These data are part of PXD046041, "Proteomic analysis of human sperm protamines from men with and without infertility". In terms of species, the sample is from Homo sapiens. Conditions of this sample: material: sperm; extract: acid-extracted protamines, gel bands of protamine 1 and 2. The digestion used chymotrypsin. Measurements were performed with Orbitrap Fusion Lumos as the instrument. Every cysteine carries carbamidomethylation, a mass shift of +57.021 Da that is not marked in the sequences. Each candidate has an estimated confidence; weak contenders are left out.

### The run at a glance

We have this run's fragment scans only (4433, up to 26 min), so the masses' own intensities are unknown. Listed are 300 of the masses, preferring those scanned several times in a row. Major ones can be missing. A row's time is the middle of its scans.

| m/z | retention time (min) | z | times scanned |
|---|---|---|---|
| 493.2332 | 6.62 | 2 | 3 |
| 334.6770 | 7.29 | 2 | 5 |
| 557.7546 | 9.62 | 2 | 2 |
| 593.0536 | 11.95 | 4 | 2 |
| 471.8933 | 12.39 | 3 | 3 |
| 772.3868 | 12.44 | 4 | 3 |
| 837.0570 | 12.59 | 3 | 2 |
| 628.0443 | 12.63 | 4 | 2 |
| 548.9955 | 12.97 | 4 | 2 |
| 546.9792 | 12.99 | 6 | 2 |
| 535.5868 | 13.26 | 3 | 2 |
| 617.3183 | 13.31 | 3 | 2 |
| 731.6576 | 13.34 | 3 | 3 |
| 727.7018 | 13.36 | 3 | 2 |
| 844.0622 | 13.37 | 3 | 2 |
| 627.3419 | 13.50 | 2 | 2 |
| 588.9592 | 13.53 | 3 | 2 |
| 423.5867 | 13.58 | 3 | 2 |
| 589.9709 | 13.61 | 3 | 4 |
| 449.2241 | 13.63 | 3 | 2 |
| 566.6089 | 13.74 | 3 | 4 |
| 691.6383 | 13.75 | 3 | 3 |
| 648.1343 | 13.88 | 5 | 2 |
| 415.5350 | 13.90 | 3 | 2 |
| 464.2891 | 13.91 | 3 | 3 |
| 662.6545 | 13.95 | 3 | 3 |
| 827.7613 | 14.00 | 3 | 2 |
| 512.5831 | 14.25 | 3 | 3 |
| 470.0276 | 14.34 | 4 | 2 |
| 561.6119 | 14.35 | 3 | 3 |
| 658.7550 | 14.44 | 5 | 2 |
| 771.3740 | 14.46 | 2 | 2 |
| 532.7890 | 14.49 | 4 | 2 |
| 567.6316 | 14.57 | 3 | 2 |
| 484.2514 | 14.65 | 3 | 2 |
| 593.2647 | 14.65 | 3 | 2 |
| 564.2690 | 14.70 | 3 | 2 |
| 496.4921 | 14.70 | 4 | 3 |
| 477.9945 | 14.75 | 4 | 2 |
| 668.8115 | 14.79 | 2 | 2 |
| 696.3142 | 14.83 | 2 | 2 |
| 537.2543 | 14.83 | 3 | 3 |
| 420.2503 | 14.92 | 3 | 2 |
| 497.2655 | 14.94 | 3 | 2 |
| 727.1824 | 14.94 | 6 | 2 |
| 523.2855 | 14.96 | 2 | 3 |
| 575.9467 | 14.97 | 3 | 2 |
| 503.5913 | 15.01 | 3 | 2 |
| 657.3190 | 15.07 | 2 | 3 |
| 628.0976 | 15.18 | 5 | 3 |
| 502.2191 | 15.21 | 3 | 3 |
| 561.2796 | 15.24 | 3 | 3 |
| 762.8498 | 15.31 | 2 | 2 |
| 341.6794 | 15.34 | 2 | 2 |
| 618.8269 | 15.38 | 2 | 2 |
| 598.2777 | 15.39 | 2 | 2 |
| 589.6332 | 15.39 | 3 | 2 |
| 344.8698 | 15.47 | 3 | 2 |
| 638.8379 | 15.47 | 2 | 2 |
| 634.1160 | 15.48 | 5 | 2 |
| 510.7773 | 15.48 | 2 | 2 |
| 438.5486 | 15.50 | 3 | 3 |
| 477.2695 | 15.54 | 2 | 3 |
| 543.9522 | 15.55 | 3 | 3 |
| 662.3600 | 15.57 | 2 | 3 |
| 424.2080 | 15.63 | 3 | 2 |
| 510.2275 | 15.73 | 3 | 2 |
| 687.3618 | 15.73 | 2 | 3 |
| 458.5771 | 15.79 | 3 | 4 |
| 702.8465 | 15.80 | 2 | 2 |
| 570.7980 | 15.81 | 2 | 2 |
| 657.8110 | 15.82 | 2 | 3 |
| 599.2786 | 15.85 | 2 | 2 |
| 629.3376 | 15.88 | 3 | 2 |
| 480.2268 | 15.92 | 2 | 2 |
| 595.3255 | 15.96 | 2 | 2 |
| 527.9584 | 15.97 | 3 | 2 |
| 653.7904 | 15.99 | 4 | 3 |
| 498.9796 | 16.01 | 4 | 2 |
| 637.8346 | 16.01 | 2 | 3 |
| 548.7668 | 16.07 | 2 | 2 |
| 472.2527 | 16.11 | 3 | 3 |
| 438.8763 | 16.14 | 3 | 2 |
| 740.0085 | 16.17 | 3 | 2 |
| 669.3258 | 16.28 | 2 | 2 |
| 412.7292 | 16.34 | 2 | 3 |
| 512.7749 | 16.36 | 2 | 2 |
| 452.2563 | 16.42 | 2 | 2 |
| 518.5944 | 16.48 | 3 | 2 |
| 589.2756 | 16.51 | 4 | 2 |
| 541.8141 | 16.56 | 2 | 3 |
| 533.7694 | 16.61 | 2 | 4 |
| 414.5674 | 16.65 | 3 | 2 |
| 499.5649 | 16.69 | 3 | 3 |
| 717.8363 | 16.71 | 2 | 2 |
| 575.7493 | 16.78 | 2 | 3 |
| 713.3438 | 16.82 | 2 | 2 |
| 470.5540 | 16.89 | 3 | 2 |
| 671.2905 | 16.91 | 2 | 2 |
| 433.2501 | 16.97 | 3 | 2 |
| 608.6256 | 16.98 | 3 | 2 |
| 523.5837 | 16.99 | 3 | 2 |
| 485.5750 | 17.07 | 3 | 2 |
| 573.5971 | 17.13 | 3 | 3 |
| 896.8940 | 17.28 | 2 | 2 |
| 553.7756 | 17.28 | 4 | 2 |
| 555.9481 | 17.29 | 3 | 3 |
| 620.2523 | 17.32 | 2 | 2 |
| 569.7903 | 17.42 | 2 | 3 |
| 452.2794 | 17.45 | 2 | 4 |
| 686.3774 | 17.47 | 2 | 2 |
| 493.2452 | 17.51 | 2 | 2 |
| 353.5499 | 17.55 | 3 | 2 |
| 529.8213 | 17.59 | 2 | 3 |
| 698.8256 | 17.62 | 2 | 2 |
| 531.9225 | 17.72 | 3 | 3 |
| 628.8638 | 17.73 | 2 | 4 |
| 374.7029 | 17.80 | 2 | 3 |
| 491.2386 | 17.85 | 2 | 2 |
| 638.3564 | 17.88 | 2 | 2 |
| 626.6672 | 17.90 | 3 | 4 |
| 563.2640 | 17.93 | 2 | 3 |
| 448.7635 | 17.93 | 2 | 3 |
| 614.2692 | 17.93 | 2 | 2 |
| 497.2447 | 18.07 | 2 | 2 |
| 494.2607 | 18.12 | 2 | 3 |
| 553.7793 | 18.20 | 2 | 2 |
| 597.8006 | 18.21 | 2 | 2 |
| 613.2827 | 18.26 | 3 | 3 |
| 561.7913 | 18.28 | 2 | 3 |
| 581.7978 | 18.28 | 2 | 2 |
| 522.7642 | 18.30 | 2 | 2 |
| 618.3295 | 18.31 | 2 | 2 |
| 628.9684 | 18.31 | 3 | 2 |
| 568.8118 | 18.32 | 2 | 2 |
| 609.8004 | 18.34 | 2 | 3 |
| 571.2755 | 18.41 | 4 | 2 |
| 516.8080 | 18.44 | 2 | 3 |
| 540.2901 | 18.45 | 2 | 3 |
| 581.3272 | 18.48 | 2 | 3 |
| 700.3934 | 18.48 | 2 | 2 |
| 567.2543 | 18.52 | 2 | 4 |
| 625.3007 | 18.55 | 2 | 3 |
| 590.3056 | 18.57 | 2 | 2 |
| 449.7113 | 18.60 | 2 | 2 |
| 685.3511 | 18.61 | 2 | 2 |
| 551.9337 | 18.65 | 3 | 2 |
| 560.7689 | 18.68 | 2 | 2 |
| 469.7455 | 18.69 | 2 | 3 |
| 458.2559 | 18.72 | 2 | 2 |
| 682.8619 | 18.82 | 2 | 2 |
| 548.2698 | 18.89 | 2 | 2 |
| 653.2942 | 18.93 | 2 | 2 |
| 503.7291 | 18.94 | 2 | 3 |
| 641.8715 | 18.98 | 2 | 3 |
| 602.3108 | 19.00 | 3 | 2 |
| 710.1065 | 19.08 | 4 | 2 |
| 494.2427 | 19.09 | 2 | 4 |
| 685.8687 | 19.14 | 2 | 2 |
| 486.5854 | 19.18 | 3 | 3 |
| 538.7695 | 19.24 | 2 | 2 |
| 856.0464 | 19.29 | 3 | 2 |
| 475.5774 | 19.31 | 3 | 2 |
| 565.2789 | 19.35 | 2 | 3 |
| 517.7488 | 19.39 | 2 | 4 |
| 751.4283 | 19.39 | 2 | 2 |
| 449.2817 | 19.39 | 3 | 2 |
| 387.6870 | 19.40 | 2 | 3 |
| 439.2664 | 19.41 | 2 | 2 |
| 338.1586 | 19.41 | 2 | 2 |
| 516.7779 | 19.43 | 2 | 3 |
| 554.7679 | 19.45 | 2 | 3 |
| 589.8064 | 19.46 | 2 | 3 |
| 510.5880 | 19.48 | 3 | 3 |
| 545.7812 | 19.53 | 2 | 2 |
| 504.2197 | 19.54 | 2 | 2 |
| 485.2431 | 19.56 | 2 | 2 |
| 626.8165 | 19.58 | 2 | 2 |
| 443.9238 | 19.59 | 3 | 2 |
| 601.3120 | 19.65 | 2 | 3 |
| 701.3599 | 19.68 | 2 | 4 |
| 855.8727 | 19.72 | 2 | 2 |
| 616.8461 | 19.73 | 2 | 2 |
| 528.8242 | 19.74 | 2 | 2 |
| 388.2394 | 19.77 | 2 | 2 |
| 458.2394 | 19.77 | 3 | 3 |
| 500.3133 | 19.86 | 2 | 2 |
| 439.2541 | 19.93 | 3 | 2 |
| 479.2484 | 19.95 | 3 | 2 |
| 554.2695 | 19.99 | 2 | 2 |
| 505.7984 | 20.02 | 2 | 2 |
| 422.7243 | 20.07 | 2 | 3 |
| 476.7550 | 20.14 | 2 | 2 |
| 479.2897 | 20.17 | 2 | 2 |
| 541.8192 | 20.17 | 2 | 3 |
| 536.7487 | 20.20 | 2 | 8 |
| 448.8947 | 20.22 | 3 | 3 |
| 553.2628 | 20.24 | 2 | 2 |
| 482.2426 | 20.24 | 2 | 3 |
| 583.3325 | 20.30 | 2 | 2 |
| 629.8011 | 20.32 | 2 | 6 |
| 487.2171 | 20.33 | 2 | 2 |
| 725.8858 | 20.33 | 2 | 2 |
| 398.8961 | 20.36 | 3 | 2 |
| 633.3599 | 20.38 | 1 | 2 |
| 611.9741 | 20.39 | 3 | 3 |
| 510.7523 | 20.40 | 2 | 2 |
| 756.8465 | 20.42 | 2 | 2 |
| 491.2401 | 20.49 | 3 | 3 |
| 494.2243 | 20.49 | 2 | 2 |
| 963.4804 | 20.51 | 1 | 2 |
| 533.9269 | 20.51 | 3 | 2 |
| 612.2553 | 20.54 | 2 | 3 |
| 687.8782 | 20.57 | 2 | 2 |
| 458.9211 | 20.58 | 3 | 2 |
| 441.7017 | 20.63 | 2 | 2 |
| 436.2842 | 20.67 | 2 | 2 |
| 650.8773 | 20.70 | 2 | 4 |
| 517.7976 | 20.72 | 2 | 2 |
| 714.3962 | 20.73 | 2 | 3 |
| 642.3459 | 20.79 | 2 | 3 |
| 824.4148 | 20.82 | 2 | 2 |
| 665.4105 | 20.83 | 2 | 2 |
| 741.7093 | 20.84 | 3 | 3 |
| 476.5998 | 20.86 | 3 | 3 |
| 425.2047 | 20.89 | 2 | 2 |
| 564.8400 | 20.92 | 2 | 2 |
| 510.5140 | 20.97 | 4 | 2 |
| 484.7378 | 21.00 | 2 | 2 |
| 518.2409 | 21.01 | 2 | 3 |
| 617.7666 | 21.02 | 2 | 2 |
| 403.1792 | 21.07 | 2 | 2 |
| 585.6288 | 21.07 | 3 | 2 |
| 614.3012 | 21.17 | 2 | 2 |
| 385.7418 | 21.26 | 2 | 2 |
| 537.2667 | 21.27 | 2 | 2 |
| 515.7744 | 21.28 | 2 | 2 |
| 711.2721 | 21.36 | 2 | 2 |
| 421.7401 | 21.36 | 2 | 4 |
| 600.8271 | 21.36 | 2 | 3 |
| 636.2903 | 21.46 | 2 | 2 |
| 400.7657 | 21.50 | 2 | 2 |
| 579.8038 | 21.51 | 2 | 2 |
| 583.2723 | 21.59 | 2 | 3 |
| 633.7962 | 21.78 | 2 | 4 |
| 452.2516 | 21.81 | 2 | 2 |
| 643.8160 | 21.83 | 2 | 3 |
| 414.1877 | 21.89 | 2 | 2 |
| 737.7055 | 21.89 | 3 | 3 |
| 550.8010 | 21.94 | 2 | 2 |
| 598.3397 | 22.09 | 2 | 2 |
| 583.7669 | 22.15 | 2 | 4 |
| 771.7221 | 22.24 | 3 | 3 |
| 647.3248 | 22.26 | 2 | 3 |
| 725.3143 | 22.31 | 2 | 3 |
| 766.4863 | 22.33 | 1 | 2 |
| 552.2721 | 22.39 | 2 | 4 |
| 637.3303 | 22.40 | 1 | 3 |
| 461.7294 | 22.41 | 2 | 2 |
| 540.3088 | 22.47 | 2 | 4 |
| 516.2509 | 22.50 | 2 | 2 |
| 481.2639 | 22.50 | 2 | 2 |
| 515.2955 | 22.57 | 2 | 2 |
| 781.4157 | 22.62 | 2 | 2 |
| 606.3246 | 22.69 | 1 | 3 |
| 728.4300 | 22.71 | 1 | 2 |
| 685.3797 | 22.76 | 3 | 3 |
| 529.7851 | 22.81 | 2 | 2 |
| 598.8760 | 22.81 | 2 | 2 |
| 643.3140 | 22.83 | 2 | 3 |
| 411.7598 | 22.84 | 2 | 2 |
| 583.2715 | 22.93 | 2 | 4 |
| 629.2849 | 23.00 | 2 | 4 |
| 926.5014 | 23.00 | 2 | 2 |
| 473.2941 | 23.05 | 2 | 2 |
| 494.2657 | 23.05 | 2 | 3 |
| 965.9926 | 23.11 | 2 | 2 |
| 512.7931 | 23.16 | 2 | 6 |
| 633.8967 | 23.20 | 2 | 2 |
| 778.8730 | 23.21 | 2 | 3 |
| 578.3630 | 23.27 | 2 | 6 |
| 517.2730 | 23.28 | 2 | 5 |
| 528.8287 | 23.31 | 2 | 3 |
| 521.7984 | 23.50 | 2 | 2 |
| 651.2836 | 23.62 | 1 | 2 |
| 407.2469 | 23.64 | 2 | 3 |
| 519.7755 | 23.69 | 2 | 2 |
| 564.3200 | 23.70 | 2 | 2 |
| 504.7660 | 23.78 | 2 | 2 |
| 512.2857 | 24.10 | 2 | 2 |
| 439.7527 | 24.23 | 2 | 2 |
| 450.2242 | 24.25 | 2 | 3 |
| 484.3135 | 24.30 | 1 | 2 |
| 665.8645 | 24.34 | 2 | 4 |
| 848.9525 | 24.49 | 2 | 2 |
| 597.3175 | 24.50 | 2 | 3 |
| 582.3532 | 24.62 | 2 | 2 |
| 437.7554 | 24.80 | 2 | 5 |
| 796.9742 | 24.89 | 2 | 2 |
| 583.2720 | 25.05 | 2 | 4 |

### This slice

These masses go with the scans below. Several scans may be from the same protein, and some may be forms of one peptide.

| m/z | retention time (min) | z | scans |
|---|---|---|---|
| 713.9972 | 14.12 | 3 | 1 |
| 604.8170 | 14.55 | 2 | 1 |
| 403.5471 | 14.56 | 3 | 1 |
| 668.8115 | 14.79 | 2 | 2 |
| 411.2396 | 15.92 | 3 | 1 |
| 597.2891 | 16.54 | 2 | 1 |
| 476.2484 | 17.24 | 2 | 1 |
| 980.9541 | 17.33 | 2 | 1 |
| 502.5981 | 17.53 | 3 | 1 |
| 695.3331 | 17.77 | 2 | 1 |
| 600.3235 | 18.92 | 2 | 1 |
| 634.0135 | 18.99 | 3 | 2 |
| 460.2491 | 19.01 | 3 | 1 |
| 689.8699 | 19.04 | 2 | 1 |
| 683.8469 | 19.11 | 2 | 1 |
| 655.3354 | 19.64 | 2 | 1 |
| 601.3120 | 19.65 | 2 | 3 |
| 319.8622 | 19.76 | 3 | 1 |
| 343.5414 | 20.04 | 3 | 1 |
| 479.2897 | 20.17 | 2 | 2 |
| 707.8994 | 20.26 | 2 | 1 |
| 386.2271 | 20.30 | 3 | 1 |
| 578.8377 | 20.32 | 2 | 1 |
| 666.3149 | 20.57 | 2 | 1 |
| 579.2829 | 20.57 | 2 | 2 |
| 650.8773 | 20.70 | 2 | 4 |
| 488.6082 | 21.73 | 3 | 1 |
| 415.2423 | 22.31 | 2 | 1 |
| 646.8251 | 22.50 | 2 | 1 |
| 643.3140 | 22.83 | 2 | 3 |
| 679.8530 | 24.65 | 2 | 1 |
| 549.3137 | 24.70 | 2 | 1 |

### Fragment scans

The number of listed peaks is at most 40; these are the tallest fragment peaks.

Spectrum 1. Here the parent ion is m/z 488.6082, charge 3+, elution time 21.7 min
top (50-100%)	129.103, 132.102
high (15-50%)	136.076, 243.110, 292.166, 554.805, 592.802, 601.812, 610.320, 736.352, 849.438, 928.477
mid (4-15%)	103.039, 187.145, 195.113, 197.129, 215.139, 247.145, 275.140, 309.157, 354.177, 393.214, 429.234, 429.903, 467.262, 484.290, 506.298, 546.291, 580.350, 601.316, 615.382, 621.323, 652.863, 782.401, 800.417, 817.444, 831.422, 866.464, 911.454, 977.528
Candidates, best first: {"YKTIDDLKNQIL": 0.98}
Assignments:
132.102,y1
615.382,y5
292.166,b2
393.214,b3
506.298,b4
621.323,b5
736.352,b6
849.438,b7
977.528,b8
546.291,b9^2
610.320,b10^2
275.140,b2-NH3
831.422,b7-H2O
601.316,b10-H2O^2
601.812,b10-NH3^2
187.145,int. TI-CO
197.129,int. TI-H2O
215.139,int. TI
243.110,int. NQ
484.290,int. LKNQ
136.076,immonium Y

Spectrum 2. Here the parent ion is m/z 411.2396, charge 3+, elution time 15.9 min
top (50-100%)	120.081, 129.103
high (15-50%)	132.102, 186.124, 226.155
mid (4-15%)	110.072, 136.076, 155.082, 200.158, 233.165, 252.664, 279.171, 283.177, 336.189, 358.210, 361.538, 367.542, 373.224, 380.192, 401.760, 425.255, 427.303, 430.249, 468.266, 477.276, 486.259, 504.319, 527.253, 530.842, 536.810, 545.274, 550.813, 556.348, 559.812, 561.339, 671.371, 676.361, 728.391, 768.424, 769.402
Candidates, best first: {"GKKLEDGPKFL": 0.99}
Assignments:
132.102,y1
279.171,y2
504.319,y4
252.664,y4^2
561.339,y5
676.361,y6
186.124,b2
427.303,b4
556.348,b5
671.371,b6
336.189,b6^2
728.391,b7
477.276,b9^2
550.813,b10^2
468.266,b9-H2O^2
155.082,int. GP
226.155,int. PK
283.177,int. GPK
373.224,int. PKF
430.249,int. GPKF
486.259,int. KLED
120.081,immonium F

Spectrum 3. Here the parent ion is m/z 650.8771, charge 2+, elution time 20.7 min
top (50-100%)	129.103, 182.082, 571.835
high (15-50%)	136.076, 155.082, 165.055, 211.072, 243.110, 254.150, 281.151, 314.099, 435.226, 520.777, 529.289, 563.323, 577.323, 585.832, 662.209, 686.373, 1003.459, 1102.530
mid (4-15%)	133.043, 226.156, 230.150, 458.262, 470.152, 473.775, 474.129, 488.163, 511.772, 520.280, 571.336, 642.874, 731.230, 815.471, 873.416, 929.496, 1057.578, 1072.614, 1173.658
Compared with scan 1, the neutral mass is about 163.06 Da lighter. Shifted by that mass: that scan's b3 to 230.150 (b2 here), b5 to 458.262 (b4 here), b7 to 686.373 (b6 here).
Candidates, best first: {"KTIDDLKNQIL": 0.90}
Assignments:
230.150,b2
458.262,b4
686.373,b6
520.280,b9-NH3^2

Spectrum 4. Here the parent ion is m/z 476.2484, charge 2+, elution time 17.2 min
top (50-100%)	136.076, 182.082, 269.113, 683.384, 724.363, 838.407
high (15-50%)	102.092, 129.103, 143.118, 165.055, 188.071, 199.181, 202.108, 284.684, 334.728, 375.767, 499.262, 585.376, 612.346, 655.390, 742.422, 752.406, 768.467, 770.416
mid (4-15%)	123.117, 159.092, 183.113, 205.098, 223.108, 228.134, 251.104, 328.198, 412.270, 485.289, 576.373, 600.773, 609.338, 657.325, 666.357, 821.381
Candidates, best first: {"LNDRLASY": 0.99}
Assignments:
182.082,y1
269.113,y2
609.338,y5
724.363,y6
838.407,y7
228.134,b2
499.262,b4
612.346,b5
683.384,b6
770.416,b7
251.104,y2-H2O
821.381,y7-NH3
666.357,b6-NH3
752.406,b7-H2O
655.390,a6
742.422,a7
136.076,immonium Y

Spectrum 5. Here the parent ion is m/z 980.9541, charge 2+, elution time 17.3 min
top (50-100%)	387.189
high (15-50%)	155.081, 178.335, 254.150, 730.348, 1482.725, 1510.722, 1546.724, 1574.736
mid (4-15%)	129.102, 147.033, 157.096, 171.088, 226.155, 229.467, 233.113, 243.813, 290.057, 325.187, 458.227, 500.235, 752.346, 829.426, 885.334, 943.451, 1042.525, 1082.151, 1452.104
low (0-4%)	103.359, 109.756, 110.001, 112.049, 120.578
Candidates, best first: {"RNVSTGDVNVEM(ox)NAAPGVD": 0.90}
Assignments:
233.113,y2
387.189,y4
458.227,y5
730.348,b7
829.426,b8
943.451,b9
1042.525,b10
752.346,b14^2
1574.736,b15
1510.722,b15-CH4SO
1546.724,a15
129.102,int. GV-CO
155.081,int. PG
157.096,int. GV
254.150,int. PGV
325.187,int. APGV

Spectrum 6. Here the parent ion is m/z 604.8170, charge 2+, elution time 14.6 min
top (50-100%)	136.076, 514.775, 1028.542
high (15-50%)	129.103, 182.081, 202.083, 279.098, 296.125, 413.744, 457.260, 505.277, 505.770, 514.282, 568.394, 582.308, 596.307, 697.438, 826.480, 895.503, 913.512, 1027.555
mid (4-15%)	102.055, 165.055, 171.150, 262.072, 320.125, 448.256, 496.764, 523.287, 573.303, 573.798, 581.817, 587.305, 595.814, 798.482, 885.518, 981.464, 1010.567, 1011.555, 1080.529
Candidates, best first: {"KVRALEESNY": 0.99}
Assignments:
182.081,y1
296.125,y2
981.464,y8
1080.529,y9
568.394,b5
697.438,b6
826.480,b7
413.744,b7^2
913.512,b8
457.260,b8^2
1027.555,b9
514.282,b9^2
279.098,y2-NH3
895.503,b8-H2O
448.256,b8-H2O^2
505.277,b9-H2O^2
505.770,b9-NH3^2
798.482,a7
885.518,a8
595.814,precursor-H2O^2
596.307,precursor-NH3^2
202.083,int. SN
102.055,immonium E
136.076,immonium Y

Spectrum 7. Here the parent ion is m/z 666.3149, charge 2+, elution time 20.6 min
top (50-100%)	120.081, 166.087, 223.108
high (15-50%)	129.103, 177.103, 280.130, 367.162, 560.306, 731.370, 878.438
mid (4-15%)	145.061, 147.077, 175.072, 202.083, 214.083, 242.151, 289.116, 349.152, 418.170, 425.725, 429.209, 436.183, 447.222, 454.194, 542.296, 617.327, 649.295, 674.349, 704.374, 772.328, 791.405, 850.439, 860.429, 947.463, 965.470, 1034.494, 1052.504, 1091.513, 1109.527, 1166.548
Candidates, best first: {"SSKGSLGGGFSSGGF": 0.99}
Assignments:
166.087,y1
223.108,y2
280.130,y3
367.162,y4
454.194,y5
772.328,y9
175.072,b2
447.222,b5
560.306,b6
617.327,b7
674.349,b8
731.370,b9
878.438,b10
965.470,b11
1052.504,b12
1109.527,b13
1166.548,b14
349.152,y4-H2O
436.183,y5-H2O
429.209,b5-H2O
542.296,b6-H2O
860.429,b10-H2O
947.463,b11-H2O
1034.494,b12-H2O
1091.513,b13-H2O
147.077,a2
850.439,a10
145.061,int. GS
202.083,int. SGG
289.116,int. SSGG
120.081,immonium F

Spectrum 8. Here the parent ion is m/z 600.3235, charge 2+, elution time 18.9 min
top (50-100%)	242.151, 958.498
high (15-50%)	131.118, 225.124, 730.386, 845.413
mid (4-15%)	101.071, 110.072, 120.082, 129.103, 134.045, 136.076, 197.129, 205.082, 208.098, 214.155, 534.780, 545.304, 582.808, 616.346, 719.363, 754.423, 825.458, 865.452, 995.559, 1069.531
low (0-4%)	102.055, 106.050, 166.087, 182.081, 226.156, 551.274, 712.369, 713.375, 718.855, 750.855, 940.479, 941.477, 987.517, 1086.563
Candidates, best first: {"LQIDNARLAAD": 0.99}
Assignments:
134.045,y1
205.082,y2
545.304,y5
616.346,y6
730.386,y7
845.413,y8
958.498,y9
1086.563,y10
242.151,b2
995.559,b9
712.369,y7-H2O
940.479,y9-H2O
941.477,y9-NH3
1069.531,y10-NH3
534.780,y10-H2O^2
225.124,b2-NH3
214.155,a2
101.071,immonium Q

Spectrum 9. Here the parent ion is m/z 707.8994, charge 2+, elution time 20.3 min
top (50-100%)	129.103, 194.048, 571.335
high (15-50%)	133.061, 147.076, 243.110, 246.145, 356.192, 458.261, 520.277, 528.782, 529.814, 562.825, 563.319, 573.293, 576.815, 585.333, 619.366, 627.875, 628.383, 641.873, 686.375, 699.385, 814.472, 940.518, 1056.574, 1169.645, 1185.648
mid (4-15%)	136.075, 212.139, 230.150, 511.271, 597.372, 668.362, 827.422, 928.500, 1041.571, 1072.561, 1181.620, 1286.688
Against scan 3, the neutral mass is about 114.04 Da heavier. The peaks in common include that scan's b2, b4 and b6.
Candidates, best first: {"KTIDDLKNQILN": 0.99}
Assignments:
133.061,y1
246.145,y2
1072.561,y9
1185.648,y10
1286.688,y11
230.150,b2
458.261,b4
573.293,b5
686.375,b6
814.472,b7
928.500,b8
1056.574,b9
528.782,b9^2
1169.645,b10
585.333,b10^2
641.873,b11^2
940.518,y8-NH3
212.139,b2-H2O
668.362,b6-H2O
520.277,b9-NH3^2
576.815,b10-NH3^2
699.385,precursor-NH3^2
243.110,int. NQ
356.192,int. NQI

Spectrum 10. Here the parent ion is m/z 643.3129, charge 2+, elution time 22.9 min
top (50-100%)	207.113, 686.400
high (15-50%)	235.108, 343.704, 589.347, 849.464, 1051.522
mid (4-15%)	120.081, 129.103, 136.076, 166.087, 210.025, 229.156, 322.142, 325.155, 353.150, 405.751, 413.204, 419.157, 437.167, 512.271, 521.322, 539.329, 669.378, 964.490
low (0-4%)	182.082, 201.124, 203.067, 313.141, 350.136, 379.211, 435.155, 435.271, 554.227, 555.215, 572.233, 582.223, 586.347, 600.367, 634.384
Candidates, best first: {"SFSDYPPLGRF": 0.99}
Assignments:
166.087,y1
379.211,y3
589.347,y5
686.400,y6
343.704,y6^2
849.464,y7
964.490,y8
1051.522,y9
235.108,b2
322.142,b3
437.167,b4
669.378,y6-NH3
419.157,b4-H2O
582.223,b5-H2O
207.113,a2
203.067,int. SD
350.136,int. FSD
521.322,int. PPLGR
120.081,immonium F
136.076,immonium Y

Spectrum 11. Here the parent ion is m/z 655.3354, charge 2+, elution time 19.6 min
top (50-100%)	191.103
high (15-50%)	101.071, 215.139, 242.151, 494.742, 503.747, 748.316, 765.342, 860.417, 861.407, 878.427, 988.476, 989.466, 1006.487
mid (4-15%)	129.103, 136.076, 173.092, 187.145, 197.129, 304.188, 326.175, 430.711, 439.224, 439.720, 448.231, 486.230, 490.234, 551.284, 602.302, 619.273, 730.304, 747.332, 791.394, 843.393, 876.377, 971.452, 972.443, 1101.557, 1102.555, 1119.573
Candidates, best first: {"QSKYEELQITA": 0.90}
Assignments:
191.103,y2
304.188,y3
765.342,b6
878.427,b7
439.720,b7^2
1006.487,b8
503.747,b8^2
1119.573,b9
173.092,y2-H2O
490.234,b4-NH3
619.273,b5-NH3
747.332,b6-H2O
748.316,b6-NH3
860.417,b7-H2O
861.407,b7-NH3
430.711,b7-H2O^2
988.476,b8-H2O
989.466,b8-NH3
494.742,b8-H2O^2
1101.557,b9-H2O
1102.555,b9-NH3
551.284,b9-H2O^2
602.302,b10-NH3^2
101.071,a1
187.145,int. IT-CO
197.129,int. IT-H2O
215.139,int. IT
242.151,int. LQ
136.076,immonium Y

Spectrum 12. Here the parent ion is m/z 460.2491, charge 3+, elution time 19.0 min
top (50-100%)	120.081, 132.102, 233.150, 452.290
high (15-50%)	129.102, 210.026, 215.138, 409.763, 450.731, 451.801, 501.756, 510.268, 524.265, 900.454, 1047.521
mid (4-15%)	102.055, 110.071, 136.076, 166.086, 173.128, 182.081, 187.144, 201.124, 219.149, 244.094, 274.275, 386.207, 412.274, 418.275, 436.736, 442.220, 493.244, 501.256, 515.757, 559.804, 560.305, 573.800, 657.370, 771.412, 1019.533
Candidates, best first: {"KRTAAENEFVTL": 0.99}
Assignments:
132.102,y1
233.150,y2
657.370,b6
771.412,b7
386.207,b7^2
900.454,b8
450.731,b8^2
1047.521,b9
524.265,b9^2
573.800,b10^2
215.138,y2-H2O
442.220,b8-NH3^2
515.757,b9-NH3^2
1019.533,a9
173.128,int. VT-CO
201.124,int. VT
244.094,int. EN
102.055,immonium E
120.081,immonium F

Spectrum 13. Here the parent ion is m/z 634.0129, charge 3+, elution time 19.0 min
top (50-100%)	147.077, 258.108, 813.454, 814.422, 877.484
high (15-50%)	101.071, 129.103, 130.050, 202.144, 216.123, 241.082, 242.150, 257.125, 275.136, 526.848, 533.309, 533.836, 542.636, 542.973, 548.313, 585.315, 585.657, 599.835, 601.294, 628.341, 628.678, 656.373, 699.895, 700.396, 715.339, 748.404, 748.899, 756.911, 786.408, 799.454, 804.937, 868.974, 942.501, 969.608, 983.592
Candidates, best first: {"RSEIDNVKKQISNLQQ": 0.99}
Assignments:
147.077,y1
275.136,y2
601.294,b5
715.339,b6
942.501,b8
599.835,b10^2
656.373,b11^2
699.895,b12^2
756.911,b13^2
813.454,b14^2
877.484,b15^2
130.050,y1-NH3
257.125,y2-H2O
258.108,y2-NH3
748.404,b13-NH3^2
804.937,b14-NH3^2
868.974,b15-NH3^2
628.341,precursor-NH3^3
242.150,int. QI
101.071,immonium Q
628.678,precursor-NH3^3 iso1
700.396,b12^2 iso1
748.899,b13-NH3^2 iso1

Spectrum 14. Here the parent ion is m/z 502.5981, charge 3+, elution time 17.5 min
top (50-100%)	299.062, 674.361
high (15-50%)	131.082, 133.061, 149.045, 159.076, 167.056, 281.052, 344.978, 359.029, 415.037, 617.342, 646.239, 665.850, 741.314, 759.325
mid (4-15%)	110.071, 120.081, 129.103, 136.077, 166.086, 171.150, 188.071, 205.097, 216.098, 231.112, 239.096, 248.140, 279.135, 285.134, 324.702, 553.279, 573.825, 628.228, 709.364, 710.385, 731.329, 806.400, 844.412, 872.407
Candidates, best first: {"SANSARLPGVSRSGF": 0.99}
Assignments:
166.086,y1
553.279,y5
709.364,y7
573.825,y11^2
617.342,y12^2
674.361,y13^2
159.076,b2
205.097,y2-H2O
665.850,y13-NH3^2
131.082,a2
120.081,immonium F

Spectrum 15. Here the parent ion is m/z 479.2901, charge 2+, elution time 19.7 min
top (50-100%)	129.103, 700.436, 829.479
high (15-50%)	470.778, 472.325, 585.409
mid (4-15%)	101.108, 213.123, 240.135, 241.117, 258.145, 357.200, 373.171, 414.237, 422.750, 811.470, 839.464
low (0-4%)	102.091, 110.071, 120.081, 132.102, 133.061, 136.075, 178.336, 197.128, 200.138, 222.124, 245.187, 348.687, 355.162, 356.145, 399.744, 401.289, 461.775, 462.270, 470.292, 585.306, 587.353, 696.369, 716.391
Candidates, best first: {"KEDLARLL": 0.99}
Assignments:
132.102,y1
245.187,y2
401.289,y3
472.325,y4
585.409,y5
700.436,y6
829.479,y7
258.145,b2
373.171,b3
357.200,b6^2
811.470,y7-H2O
240.135,b2-H2O
241.117,b2-NH3
355.162,b3-H2O
356.145,b3-NH3
696.369,b6-NH3
348.687,b6-NH3^2
101.108,a1
470.778,precursor-NH3^2

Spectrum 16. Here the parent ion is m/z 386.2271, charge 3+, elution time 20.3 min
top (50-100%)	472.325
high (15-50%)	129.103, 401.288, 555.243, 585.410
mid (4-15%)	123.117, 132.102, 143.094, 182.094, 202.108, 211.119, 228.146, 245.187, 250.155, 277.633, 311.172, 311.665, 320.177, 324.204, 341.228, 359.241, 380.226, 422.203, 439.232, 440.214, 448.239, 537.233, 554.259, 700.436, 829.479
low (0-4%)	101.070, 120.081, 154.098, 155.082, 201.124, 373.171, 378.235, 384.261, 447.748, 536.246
Compared with scan 15, this peptide measures about 199.09 Da heavier. Recurring here: that scan's y1, y2, y3, y4, y5, y6 and y7.
Candidates, best first: {"QAKEDLARLL": 0.99}
Assignments:
132.102,y1
245.187,y2
401.288,y3
472.325,y4
585.410,y5
700.436,y6
829.479,y7
384.261,y3-NH3
182.094,b2-H2O
311.172,b3-NH3
439.232,b4-H2O
440.214,b4-NH3
554.259,b5-H2O
555.243,b5-NH3
277.633,b5-H2O^2
447.748,b8-H2O^2
448.239,b8-NH3^2
101.070,a1
380.226,precursor-H2O^3
228.146,int. AR
341.228,int. LAR
373.171,int. KED

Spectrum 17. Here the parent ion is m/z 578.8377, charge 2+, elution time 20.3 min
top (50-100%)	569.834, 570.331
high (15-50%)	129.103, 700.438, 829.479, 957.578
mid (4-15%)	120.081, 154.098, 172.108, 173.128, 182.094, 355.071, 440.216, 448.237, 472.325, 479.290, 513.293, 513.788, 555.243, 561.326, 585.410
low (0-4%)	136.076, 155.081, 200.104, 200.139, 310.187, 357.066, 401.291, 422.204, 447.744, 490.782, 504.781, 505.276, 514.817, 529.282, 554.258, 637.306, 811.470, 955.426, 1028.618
The same neutral mass as scan 16, in a different charge state and at about the same time. Shared peaks include scan 16's y3, y4, y5, y6 and y7.
Candidates, best first: {"QAKEDLARLL": 0.99}
Assignments:
401.291,y3
472.325,y4
585.410,y5
700.438,y6
829.479,y7
957.578,y8
479.290,y8^2
1028.618,y9
514.817,y9^2
200.104,b2
513.293,b9^2
811.470,y7-H2O
182.094,b2-H2O
310.187,b3-H2O
440.216,b4-NH3
554.258,b5-H2O
555.243,b5-NH3
447.744,b8-H2O^2
448.237,b8-NH3^2
504.781,b9-NH3^2
172.108,a2
569.834,precursor-H2O^2
570.331,precursor-NH3^2
200.139,int. AK

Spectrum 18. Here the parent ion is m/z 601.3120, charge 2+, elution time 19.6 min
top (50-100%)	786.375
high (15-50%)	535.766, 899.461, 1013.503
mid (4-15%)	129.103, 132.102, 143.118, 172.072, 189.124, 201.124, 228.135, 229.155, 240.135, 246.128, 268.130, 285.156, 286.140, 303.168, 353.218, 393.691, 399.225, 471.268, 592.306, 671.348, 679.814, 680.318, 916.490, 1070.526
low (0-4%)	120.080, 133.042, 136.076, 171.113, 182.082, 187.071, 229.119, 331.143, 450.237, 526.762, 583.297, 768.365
Candidates, best first: {"RQSVEADINGL": 0.99}
Assignments:
132.102,y1
189.124,y2
303.168,y3
471.268,b4
671.348,b6
786.375,b7
393.691,b7^2
899.461,b8
450.237,b8^2
1013.503,b9
1070.526,b10
535.766,b10^2
171.113,y2-H2O
285.156,y3-H2O
286.140,y3-NH3
399.225,y4-NH3
768.365,b7-H2O
526.762,b10-H2O^2
592.306,precursor-H2O^2
172.072,int. NG
187.071,int. AD
201.124,int. VE-CO
228.135,int. IN
229.119,int. VE

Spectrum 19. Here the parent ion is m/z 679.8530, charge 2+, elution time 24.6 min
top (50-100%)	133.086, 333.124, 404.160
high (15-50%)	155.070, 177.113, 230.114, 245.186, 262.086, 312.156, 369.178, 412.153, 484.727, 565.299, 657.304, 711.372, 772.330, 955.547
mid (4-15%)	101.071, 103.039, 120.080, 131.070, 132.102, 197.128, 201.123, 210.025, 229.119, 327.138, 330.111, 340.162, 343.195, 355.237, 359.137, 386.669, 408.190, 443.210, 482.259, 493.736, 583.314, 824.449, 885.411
Candidates, best first: {"M(ox)NAAPGVDLTQLL": 0.99}
Assignments:
132.102,y1
245.186,y2
955.547,y9
262.086,b2
333.124,b3
404.160,b4
657.304,b7
772.330,b8
885.411,b9
355.237,y3-H2O
340.162,b4-CH4SO
343.195,int. LTQ
369.178,int. PGVD
482.259,int. PGVDL
101.071,immonium Q

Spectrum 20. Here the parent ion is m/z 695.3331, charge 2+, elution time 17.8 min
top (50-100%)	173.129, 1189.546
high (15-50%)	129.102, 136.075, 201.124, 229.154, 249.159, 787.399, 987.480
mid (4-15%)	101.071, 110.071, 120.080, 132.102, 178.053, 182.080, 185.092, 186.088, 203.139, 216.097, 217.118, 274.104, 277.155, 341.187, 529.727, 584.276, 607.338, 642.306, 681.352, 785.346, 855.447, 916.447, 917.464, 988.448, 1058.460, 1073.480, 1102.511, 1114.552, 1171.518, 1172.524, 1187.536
Candidates, best first: {"SISDAEQRGENAL": 0.99}
Assignments:
132.102,y1
203.139,y2
787.399,y7
916.447,y8
987.480,y9
1102.511,y10
1189.546,y11
201.124,b2
1073.480,b10
1187.536,b11
1171.518,y11-H2O
1172.524,y11-NH3
173.129,a2
186.088,int. NA
274.104,int. SDA
101.071,immonium Q

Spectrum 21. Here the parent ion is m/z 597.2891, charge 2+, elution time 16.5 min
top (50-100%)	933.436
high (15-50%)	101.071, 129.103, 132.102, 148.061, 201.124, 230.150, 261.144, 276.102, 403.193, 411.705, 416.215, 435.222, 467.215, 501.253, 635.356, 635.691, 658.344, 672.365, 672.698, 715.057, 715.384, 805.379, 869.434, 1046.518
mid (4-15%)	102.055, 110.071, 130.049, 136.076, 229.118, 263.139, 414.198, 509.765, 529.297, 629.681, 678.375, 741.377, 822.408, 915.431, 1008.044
Candidates, best first: {"TKADLEM(ox)QIE": 0.99}
Assignments:
148.061,y1
261.144,y2
230.150,b2
416.215,b4
529.297,b5
658.344,b6
805.379,b7
403.193,b7^2
933.436,b8
467.215,b8^2
1046.518,b9
130.049,y1-H2O
741.377,b7-CH4SO
869.434,b8-CH4SO
915.431,b8-H2O
201.124,int. DL-CO
229.118,int. DL
276.102,int. M(ox)Q
101.071,immonium Q
102.055,immonium E

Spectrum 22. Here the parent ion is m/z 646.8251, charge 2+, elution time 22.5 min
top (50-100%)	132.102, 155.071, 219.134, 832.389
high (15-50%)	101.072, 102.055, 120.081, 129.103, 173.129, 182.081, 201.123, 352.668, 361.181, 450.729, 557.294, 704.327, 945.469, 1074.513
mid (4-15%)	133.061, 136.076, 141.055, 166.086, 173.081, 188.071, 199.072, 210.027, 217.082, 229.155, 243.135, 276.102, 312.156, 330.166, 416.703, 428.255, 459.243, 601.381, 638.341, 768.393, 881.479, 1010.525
Candidates, best first: {"KADLEM(ox)QIESL": 0.99}
Assignments:
132.102,y1
219.134,y2
428.255,b4
557.294,b5
704.327,b6
352.668,b6^2
832.389,b7
416.703,b7^2
945.469,b8
1074.513,b9
201.123,y2-H2O
330.166,y3-H2O
768.393,b7-CH4SO
881.479,b8-CH4SO
199.072,int. ES-H2O
217.082,int. ES
243.135,int. LE
276.102,int. M(ox)Q
101.072,immonium Q
102.055,immonium E

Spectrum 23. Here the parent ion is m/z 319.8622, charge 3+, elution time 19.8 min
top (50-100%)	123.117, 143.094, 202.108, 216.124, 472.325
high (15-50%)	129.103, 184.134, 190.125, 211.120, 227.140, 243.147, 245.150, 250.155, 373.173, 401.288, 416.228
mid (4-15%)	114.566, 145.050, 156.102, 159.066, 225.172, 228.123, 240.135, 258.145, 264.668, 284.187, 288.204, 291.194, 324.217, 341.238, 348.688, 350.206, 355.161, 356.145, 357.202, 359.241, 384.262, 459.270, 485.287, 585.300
The same neutral mass as scan 15, in a different charge state and at about the same time. The peaks in common include that scan's b2, b3, b6^2, y3 and y4.
Candidates, best first: {"KEDLARLL": 0.99}
Assignments:
401.288,y3
472.325,y4
258.145,b2
373.173,b3
357.202,b6^2
384.262,y3-NH3
240.135,b2-H2O
355.161,b3-H2O
356.145,b3-NH3
348.688,b6-NH3^2

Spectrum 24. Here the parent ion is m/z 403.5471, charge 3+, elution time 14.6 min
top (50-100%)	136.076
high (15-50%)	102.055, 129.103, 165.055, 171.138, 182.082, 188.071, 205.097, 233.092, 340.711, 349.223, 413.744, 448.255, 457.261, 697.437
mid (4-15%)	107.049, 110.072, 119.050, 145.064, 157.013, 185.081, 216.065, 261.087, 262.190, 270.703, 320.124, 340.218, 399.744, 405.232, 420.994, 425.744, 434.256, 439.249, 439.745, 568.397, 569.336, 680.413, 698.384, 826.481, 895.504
Same neutral mass as scan 6, in a different charge state and at about the same time. Shared peaks include scan 6's b5, b6, b7, b7^2, b8^2 and y1.
Candidates, best first: {"KVRALEESNY": 0.99}
Assignments:
182.082,y1
568.397,b5
697.437,b6
349.223,b6^2
826.481,b7
413.744,b7^2
457.261,b8^2
680.413,b6-NH3
340.218,b6-H2O^2
340.711,b6-NH3^2
405.232,b7-NH3^2
895.504,b8-H2O
448.255,b8-H2O^2
102.055,immonium E
136.076,immonium Y

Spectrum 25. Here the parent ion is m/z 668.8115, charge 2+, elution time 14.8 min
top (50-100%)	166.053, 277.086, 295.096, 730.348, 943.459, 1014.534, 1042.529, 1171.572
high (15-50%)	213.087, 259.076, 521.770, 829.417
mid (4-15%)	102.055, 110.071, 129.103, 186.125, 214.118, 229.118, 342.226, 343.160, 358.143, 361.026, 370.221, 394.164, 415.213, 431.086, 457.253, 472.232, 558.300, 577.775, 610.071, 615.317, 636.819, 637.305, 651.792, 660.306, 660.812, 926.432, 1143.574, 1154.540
Against scan 5, this peptide measures about 624.29 Da lighter. Shared peaks include scan 5's b7, b8, b9 and b10.
Candidates, best first: {"RNVSTGDVNVEM(ox)": 0.99}
Assignments:
166.053,y1
295.096,y2
394.164,y3
370.221,b3
457.253,b4
558.300,b5
615.317,b6
730.348,b7
829.417,b8
415.213,b8^2
943.459,b9
472.232,b9^2
1042.529,b10
521.770,b10^2
1171.572,b11
277.086,y2-H2O
926.432,b9-NH3
1154.540,b11-NH3
577.775,b11-NH3^2
342.226,a3
1014.534,a10
1143.574,a11
660.306,precursor-NH3^2
186.125,int. NV-CO
214.118,int. NV
229.118,int. VE
343.160,int. NVE
102.055,immonium E
660.812,precursor-NH3^2 iso1

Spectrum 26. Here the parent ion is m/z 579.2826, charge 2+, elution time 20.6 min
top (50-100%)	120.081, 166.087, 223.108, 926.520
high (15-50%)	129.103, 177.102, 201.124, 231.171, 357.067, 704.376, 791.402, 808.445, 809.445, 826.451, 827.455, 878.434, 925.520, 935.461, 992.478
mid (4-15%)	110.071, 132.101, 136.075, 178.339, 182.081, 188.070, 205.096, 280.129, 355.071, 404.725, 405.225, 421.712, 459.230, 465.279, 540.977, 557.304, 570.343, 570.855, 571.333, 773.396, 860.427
Compared with scan 7, this peptide measures about 174.06 Da lighter. The peaks in common include scan 7's y1, y2 and y3. Shifted by that mass: scan 7's b9 to 557.304 (b7 here), b10 to 704.376 (b8 here), b11 to 791.402 (b9 here), b12 to 878.434 (b10 here), b13 to 935.461 (b11 here).
Candidates, best first: {"KGSLGGGFSSGGF": 0.99}
Assignments:
166.087,y1
223.108,y2
280.129,y3
557.304,b7
704.376,b8
791.402,b9
878.434,b10
935.461,b11
992.478,b12
205.096,y2-H2O
773.396,b9-H2O
860.427,b10-H2O
459.230,b11-H2O^2
201.124,int. SL
120.081,immonium F

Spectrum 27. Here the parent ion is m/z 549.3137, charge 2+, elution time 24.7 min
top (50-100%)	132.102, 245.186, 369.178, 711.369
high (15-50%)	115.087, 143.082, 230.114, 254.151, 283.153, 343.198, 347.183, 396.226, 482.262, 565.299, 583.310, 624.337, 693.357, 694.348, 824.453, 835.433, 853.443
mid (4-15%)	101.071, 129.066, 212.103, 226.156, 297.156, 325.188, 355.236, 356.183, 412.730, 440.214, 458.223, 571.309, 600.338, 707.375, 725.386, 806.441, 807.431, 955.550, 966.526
Compared with scan 19, the neutral mass is about 261.08 Da lighter. Recurring here: scan 19's y1, y2 and y9. Moved by the same mass: that scan's b4 to 143.082 (b2 here), b7 to 396.226 (b5 here), b9 to 624.337 (b7 here).
Candidates, best first: {"AAPGVDLTQLL": 0.99}
Assignments:
132.102,y1
245.186,y2
955.550,y9
143.082,b2
297.156,b4
396.226,b5
624.337,b7
725.386,b8
853.443,b9
966.526,b10
355.236,y3-H2O
707.375,b8-H2O
835.433,b9-H2O
115.087,a2
254.151,int. PGV
325.188,int. APGV
343.198,int. LTQ
369.178,int. PGVD
458.223,int. DLTQ
482.262,int. PGVDL
583.310,int. PGVDLT
101.071,immonium Q

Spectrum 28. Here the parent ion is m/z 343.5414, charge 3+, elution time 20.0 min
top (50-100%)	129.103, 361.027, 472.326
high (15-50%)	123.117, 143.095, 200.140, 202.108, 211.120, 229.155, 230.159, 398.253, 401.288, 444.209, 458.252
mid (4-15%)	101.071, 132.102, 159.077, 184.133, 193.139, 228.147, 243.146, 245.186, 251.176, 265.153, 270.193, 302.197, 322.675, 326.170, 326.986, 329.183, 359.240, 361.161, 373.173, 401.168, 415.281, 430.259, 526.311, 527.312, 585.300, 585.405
Relative to scan 15, the neutral mass is about 71.04 Da heavier. Shared peaks include that scan's y1, y2, y3, y4 and y5. Shifted by that mass: scan 15's b2 to 329.183 (b3 here), b3 to 444.209 (b4 here).
Candidates, best first: {"AKEDLARLL": 0.99}
Assignments:
132.102,y1
245.186,y2
401.288,y3
472.326,y4
585.405,y5
200.140,b2
329.183,b3
444.209,b4
373.173,int. KED

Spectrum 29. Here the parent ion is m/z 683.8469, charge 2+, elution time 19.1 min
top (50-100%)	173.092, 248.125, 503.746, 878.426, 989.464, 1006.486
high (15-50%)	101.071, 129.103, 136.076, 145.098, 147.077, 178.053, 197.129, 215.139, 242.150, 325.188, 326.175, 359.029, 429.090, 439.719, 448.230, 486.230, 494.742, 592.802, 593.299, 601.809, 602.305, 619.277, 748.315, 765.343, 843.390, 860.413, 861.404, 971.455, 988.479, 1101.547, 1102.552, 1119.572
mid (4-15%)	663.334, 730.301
Against scan 11, this peptide measures about 57.02 Da heavier. Shared peaks include that scan's b6, b7, b7^2, b8, b8^2 and b9. Moved by the same mass: scan 11's y2 to 248.125 (y3 here).
Candidates, best first: {"QSKYEELQITAG": 0.90}
Assignments:
147.077,y2
248.125,y3
765.343,b6
878.426,b7
439.719,b7^2
1006.486,b8
503.746,b8^2
1119.572,b9
619.277,b5-NH3
748.315,b6-NH3
860.413,b7-H2O
861.404,b7-NH3
988.479,b8-H2O
989.464,b8-NH3
494.742,b8-H2O^2
1102.552,b9-NH3
601.809,b10-H2O^2
602.305,b10-NH3^2
101.071,a1
145.098,int. TA-CO
173.092,int. TA
197.129,int. IT-H2O
215.139,int. IT
242.150,int. LQ
136.076,immonium Y

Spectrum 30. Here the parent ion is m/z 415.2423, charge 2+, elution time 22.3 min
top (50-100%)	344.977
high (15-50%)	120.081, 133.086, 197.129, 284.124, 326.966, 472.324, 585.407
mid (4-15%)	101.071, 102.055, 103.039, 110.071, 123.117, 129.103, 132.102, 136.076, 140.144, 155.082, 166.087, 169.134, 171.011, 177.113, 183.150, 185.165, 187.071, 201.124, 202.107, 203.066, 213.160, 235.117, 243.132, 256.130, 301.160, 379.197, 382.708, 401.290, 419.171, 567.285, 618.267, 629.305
Relative to scan 15, the neutral mass is about 128.10 Da lighter. Recurring here: scan 15's y1, y3, y4 and y5.
Candidates, best first: {"EDLARLL": 0.99}
Assignments:
132.102,y1
401.290,y3
472.324,y4
585.407,y5
567.285,b5-H2O
102.055,a1

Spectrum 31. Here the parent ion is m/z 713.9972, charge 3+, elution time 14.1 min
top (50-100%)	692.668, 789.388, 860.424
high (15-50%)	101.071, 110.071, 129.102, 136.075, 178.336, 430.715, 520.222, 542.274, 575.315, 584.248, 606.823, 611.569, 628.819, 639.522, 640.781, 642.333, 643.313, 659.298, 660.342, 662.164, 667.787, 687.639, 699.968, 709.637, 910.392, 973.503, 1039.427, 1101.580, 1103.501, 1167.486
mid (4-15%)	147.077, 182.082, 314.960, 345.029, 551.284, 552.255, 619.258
Candidates, best first: {"NNM(ox)RSQYEQLAEQNRKD": 0.90}
Assignments:
660.342,y5
789.388,y6
860.424,y7
430.715,y7^2
973.503,y8
1101.580,y9
551.284,y9^2
619.258,b5
910.392,b7
1039.427,b8
520.222,b8^2
1167.486,b9
584.248,b9^2
640.781,b10^2
642.333,y5-H2O
643.313,y5-NH3
542.274,y9-H2O^2
667.787,b11-NH3^2
692.668,precursor-CH4SO^3
101.071,immonium Q
136.075,immonium Y

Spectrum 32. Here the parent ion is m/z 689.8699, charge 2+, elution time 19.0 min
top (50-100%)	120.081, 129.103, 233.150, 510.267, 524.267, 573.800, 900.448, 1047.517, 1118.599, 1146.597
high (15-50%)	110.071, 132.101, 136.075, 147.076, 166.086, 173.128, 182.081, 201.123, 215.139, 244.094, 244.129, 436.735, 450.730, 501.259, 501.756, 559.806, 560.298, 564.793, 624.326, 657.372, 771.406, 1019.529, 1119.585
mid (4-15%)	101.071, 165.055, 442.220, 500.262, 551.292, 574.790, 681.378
The same neutral mass as scan 12, in a different charge state and at about the same time. The peaks in common include scan 12's b7, b8, b8^2, b9, b9^2, b10^2, y1 and y2.
Candidates, best first: {"KRTAAENEFVTL": 0.99}
Assignments:
132.101,y1
233.150,y2
657.372,b6
771.406,b7
900.448,b8
450.730,b8^2
1047.517,b9
524.267,b9^2
1146.597,b10
573.800,b10^2
624.326,b11^2
215.139,y2-H2O
442.220,b8-NH3^2
564.793,b10-H2O^2
1019.529,a9
1118.599,a10
173.128,int. VT-CO
201.123,int. VT
244.094,int. EN
244.129,int. TAA
120.081,immonium F

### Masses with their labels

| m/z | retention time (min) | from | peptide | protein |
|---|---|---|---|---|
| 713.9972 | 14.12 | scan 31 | NNM(ox)RSQYEQLAEQNRKD | KRT10 (or a close relative), a contaminant |
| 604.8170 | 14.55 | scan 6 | KVRALEESNY | KRT10 (or a close relative), a contaminant |
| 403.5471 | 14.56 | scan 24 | KVRALEESNY | KRT10 (or a close relative), a contaminant |
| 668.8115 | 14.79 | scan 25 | RNVSTGDVNVEM(ox) | KRT10 (or a close relative), a contaminant |
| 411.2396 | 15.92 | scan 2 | GKKLEDGPKFL | EEF1A1 (or a close relative) |
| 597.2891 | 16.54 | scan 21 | TKADLEM(ox)QIE | KRT10 (or a close relative), a contaminant |
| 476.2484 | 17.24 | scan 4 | LNDRLASY | KRT10 (or a close relative), a contaminant |
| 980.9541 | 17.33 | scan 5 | RNVSTGDVNVEM(ox)NAAPGVD | KRT10 (or a close relative), a contaminant |
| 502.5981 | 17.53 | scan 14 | SANSARLPGVSRSGF | KRT6C (or a close relative), a contaminant |
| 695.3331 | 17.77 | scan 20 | SISDAEQRGENAL | KRT1 (or a close relative), a contaminant |
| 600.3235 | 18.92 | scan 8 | LQIDNARLAAD | KRT10 (or a close relative), a contaminant |
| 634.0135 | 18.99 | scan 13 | RSEIDNVKKQISNLQQ | KRT1 (or a close relative), a contaminant |
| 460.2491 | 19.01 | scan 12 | KRTAAENEFVTL | KRT6C (or a close relative), a contaminant |
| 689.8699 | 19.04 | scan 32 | KRTAAENEFVTL | KRT6C (or a close relative), a contaminant |
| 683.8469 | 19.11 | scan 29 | QSKYEELQITAG | KRT1 (or a close relative), a contaminant |
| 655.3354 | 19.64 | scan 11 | QSKYEELQITA | KRT1 (or a close relative), a contaminant |
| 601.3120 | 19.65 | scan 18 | RQSVEADINGL | KRT10 (or a close relative), a contaminant |
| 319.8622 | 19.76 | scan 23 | KEDLARLL | KRT1 (or a close relative), a contaminant |
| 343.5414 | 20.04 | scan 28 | AKEDLARLL | KRT1 (or a close relative), a contaminant |
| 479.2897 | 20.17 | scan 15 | KEDLARLL | KRT1 (or a close relative), a contaminant |
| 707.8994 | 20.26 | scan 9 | KTIDDLKNQILN | KRT10 (or a close relative), a contaminant |
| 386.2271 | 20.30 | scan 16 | QAKEDLARLL | KRT1 (or a close relative), a contaminant |
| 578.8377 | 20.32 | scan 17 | QAKEDLARLL | KRT1 (or a close relative), a contaminant |
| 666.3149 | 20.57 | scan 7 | SSKGSLGGGFSSGGF | KRT10 (or a close relative), a contaminant |
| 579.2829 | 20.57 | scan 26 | KGSLGGGFSSGGF | KRT10 (or a close relative), a contaminant |
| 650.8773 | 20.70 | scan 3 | KTIDDLKNQIL | KRT10 (or a close relative), a contaminant |
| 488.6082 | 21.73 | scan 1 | YKTIDDLKNQIL | KRT10 (or a close relative), a contaminant |
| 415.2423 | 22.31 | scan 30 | EDLARLL | KRT1 (or a close relative), a contaminant |
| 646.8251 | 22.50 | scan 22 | KADLEM(ox)QIESL | KRT10 (or a close relative), a contaminant |
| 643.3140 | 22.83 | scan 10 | SFSDYPPLGRF | EEF1A1 (or a close relative) |
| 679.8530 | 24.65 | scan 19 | M(ox)NAAPGVDLTQLL | KRT10 (or a close relative), a contaminant |
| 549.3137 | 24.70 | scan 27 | AAPGVDLTQLL | KRT10 (or a close relative), a contaminant |

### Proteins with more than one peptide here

- Scans 1, 3, 4, 5, 6, 7, 8, 9, 18, 19, 21, 22, 24, 25, 26, 27 and 31: 16 peptides of Keratin, type I cytoskeletal 10 (KRT10, P13645), a common contaminant. These scans cover residues 38-52, 153-160, 163-172, 200-212, 222-232, 245-255, 265-276 and 295-335 of its 584 residues. 3 of the peptides could also come from a close relative.
- Scans 2 and 10: 2 peptides of Elongation factor 1-alpha 1 (EEF1A1, P68104). These scans cover residues 384-394 and 414-424 of its 462 residues. Each could also come from a close relative.
- Scans 11, 13, 15, 16, 17, 20, 23, 28, 29 and 30: 8 peptides of Keratin, type II cytoskeletal 1 (KRT1, P04264), a common contaminant. These scans cover residues 374-385, 409-437 and 453-462 of its 644 residues. 4 of the peptides could also come from a close relative.
- Scans 12, 14 and 32: 2 peptides of Keratin, type II cytoskeletal 6C (KRT6C, P48668), a common contaminant. These scans cover residues 19-33 and 259-270 of its 564 residues. Each could also come from a close relative.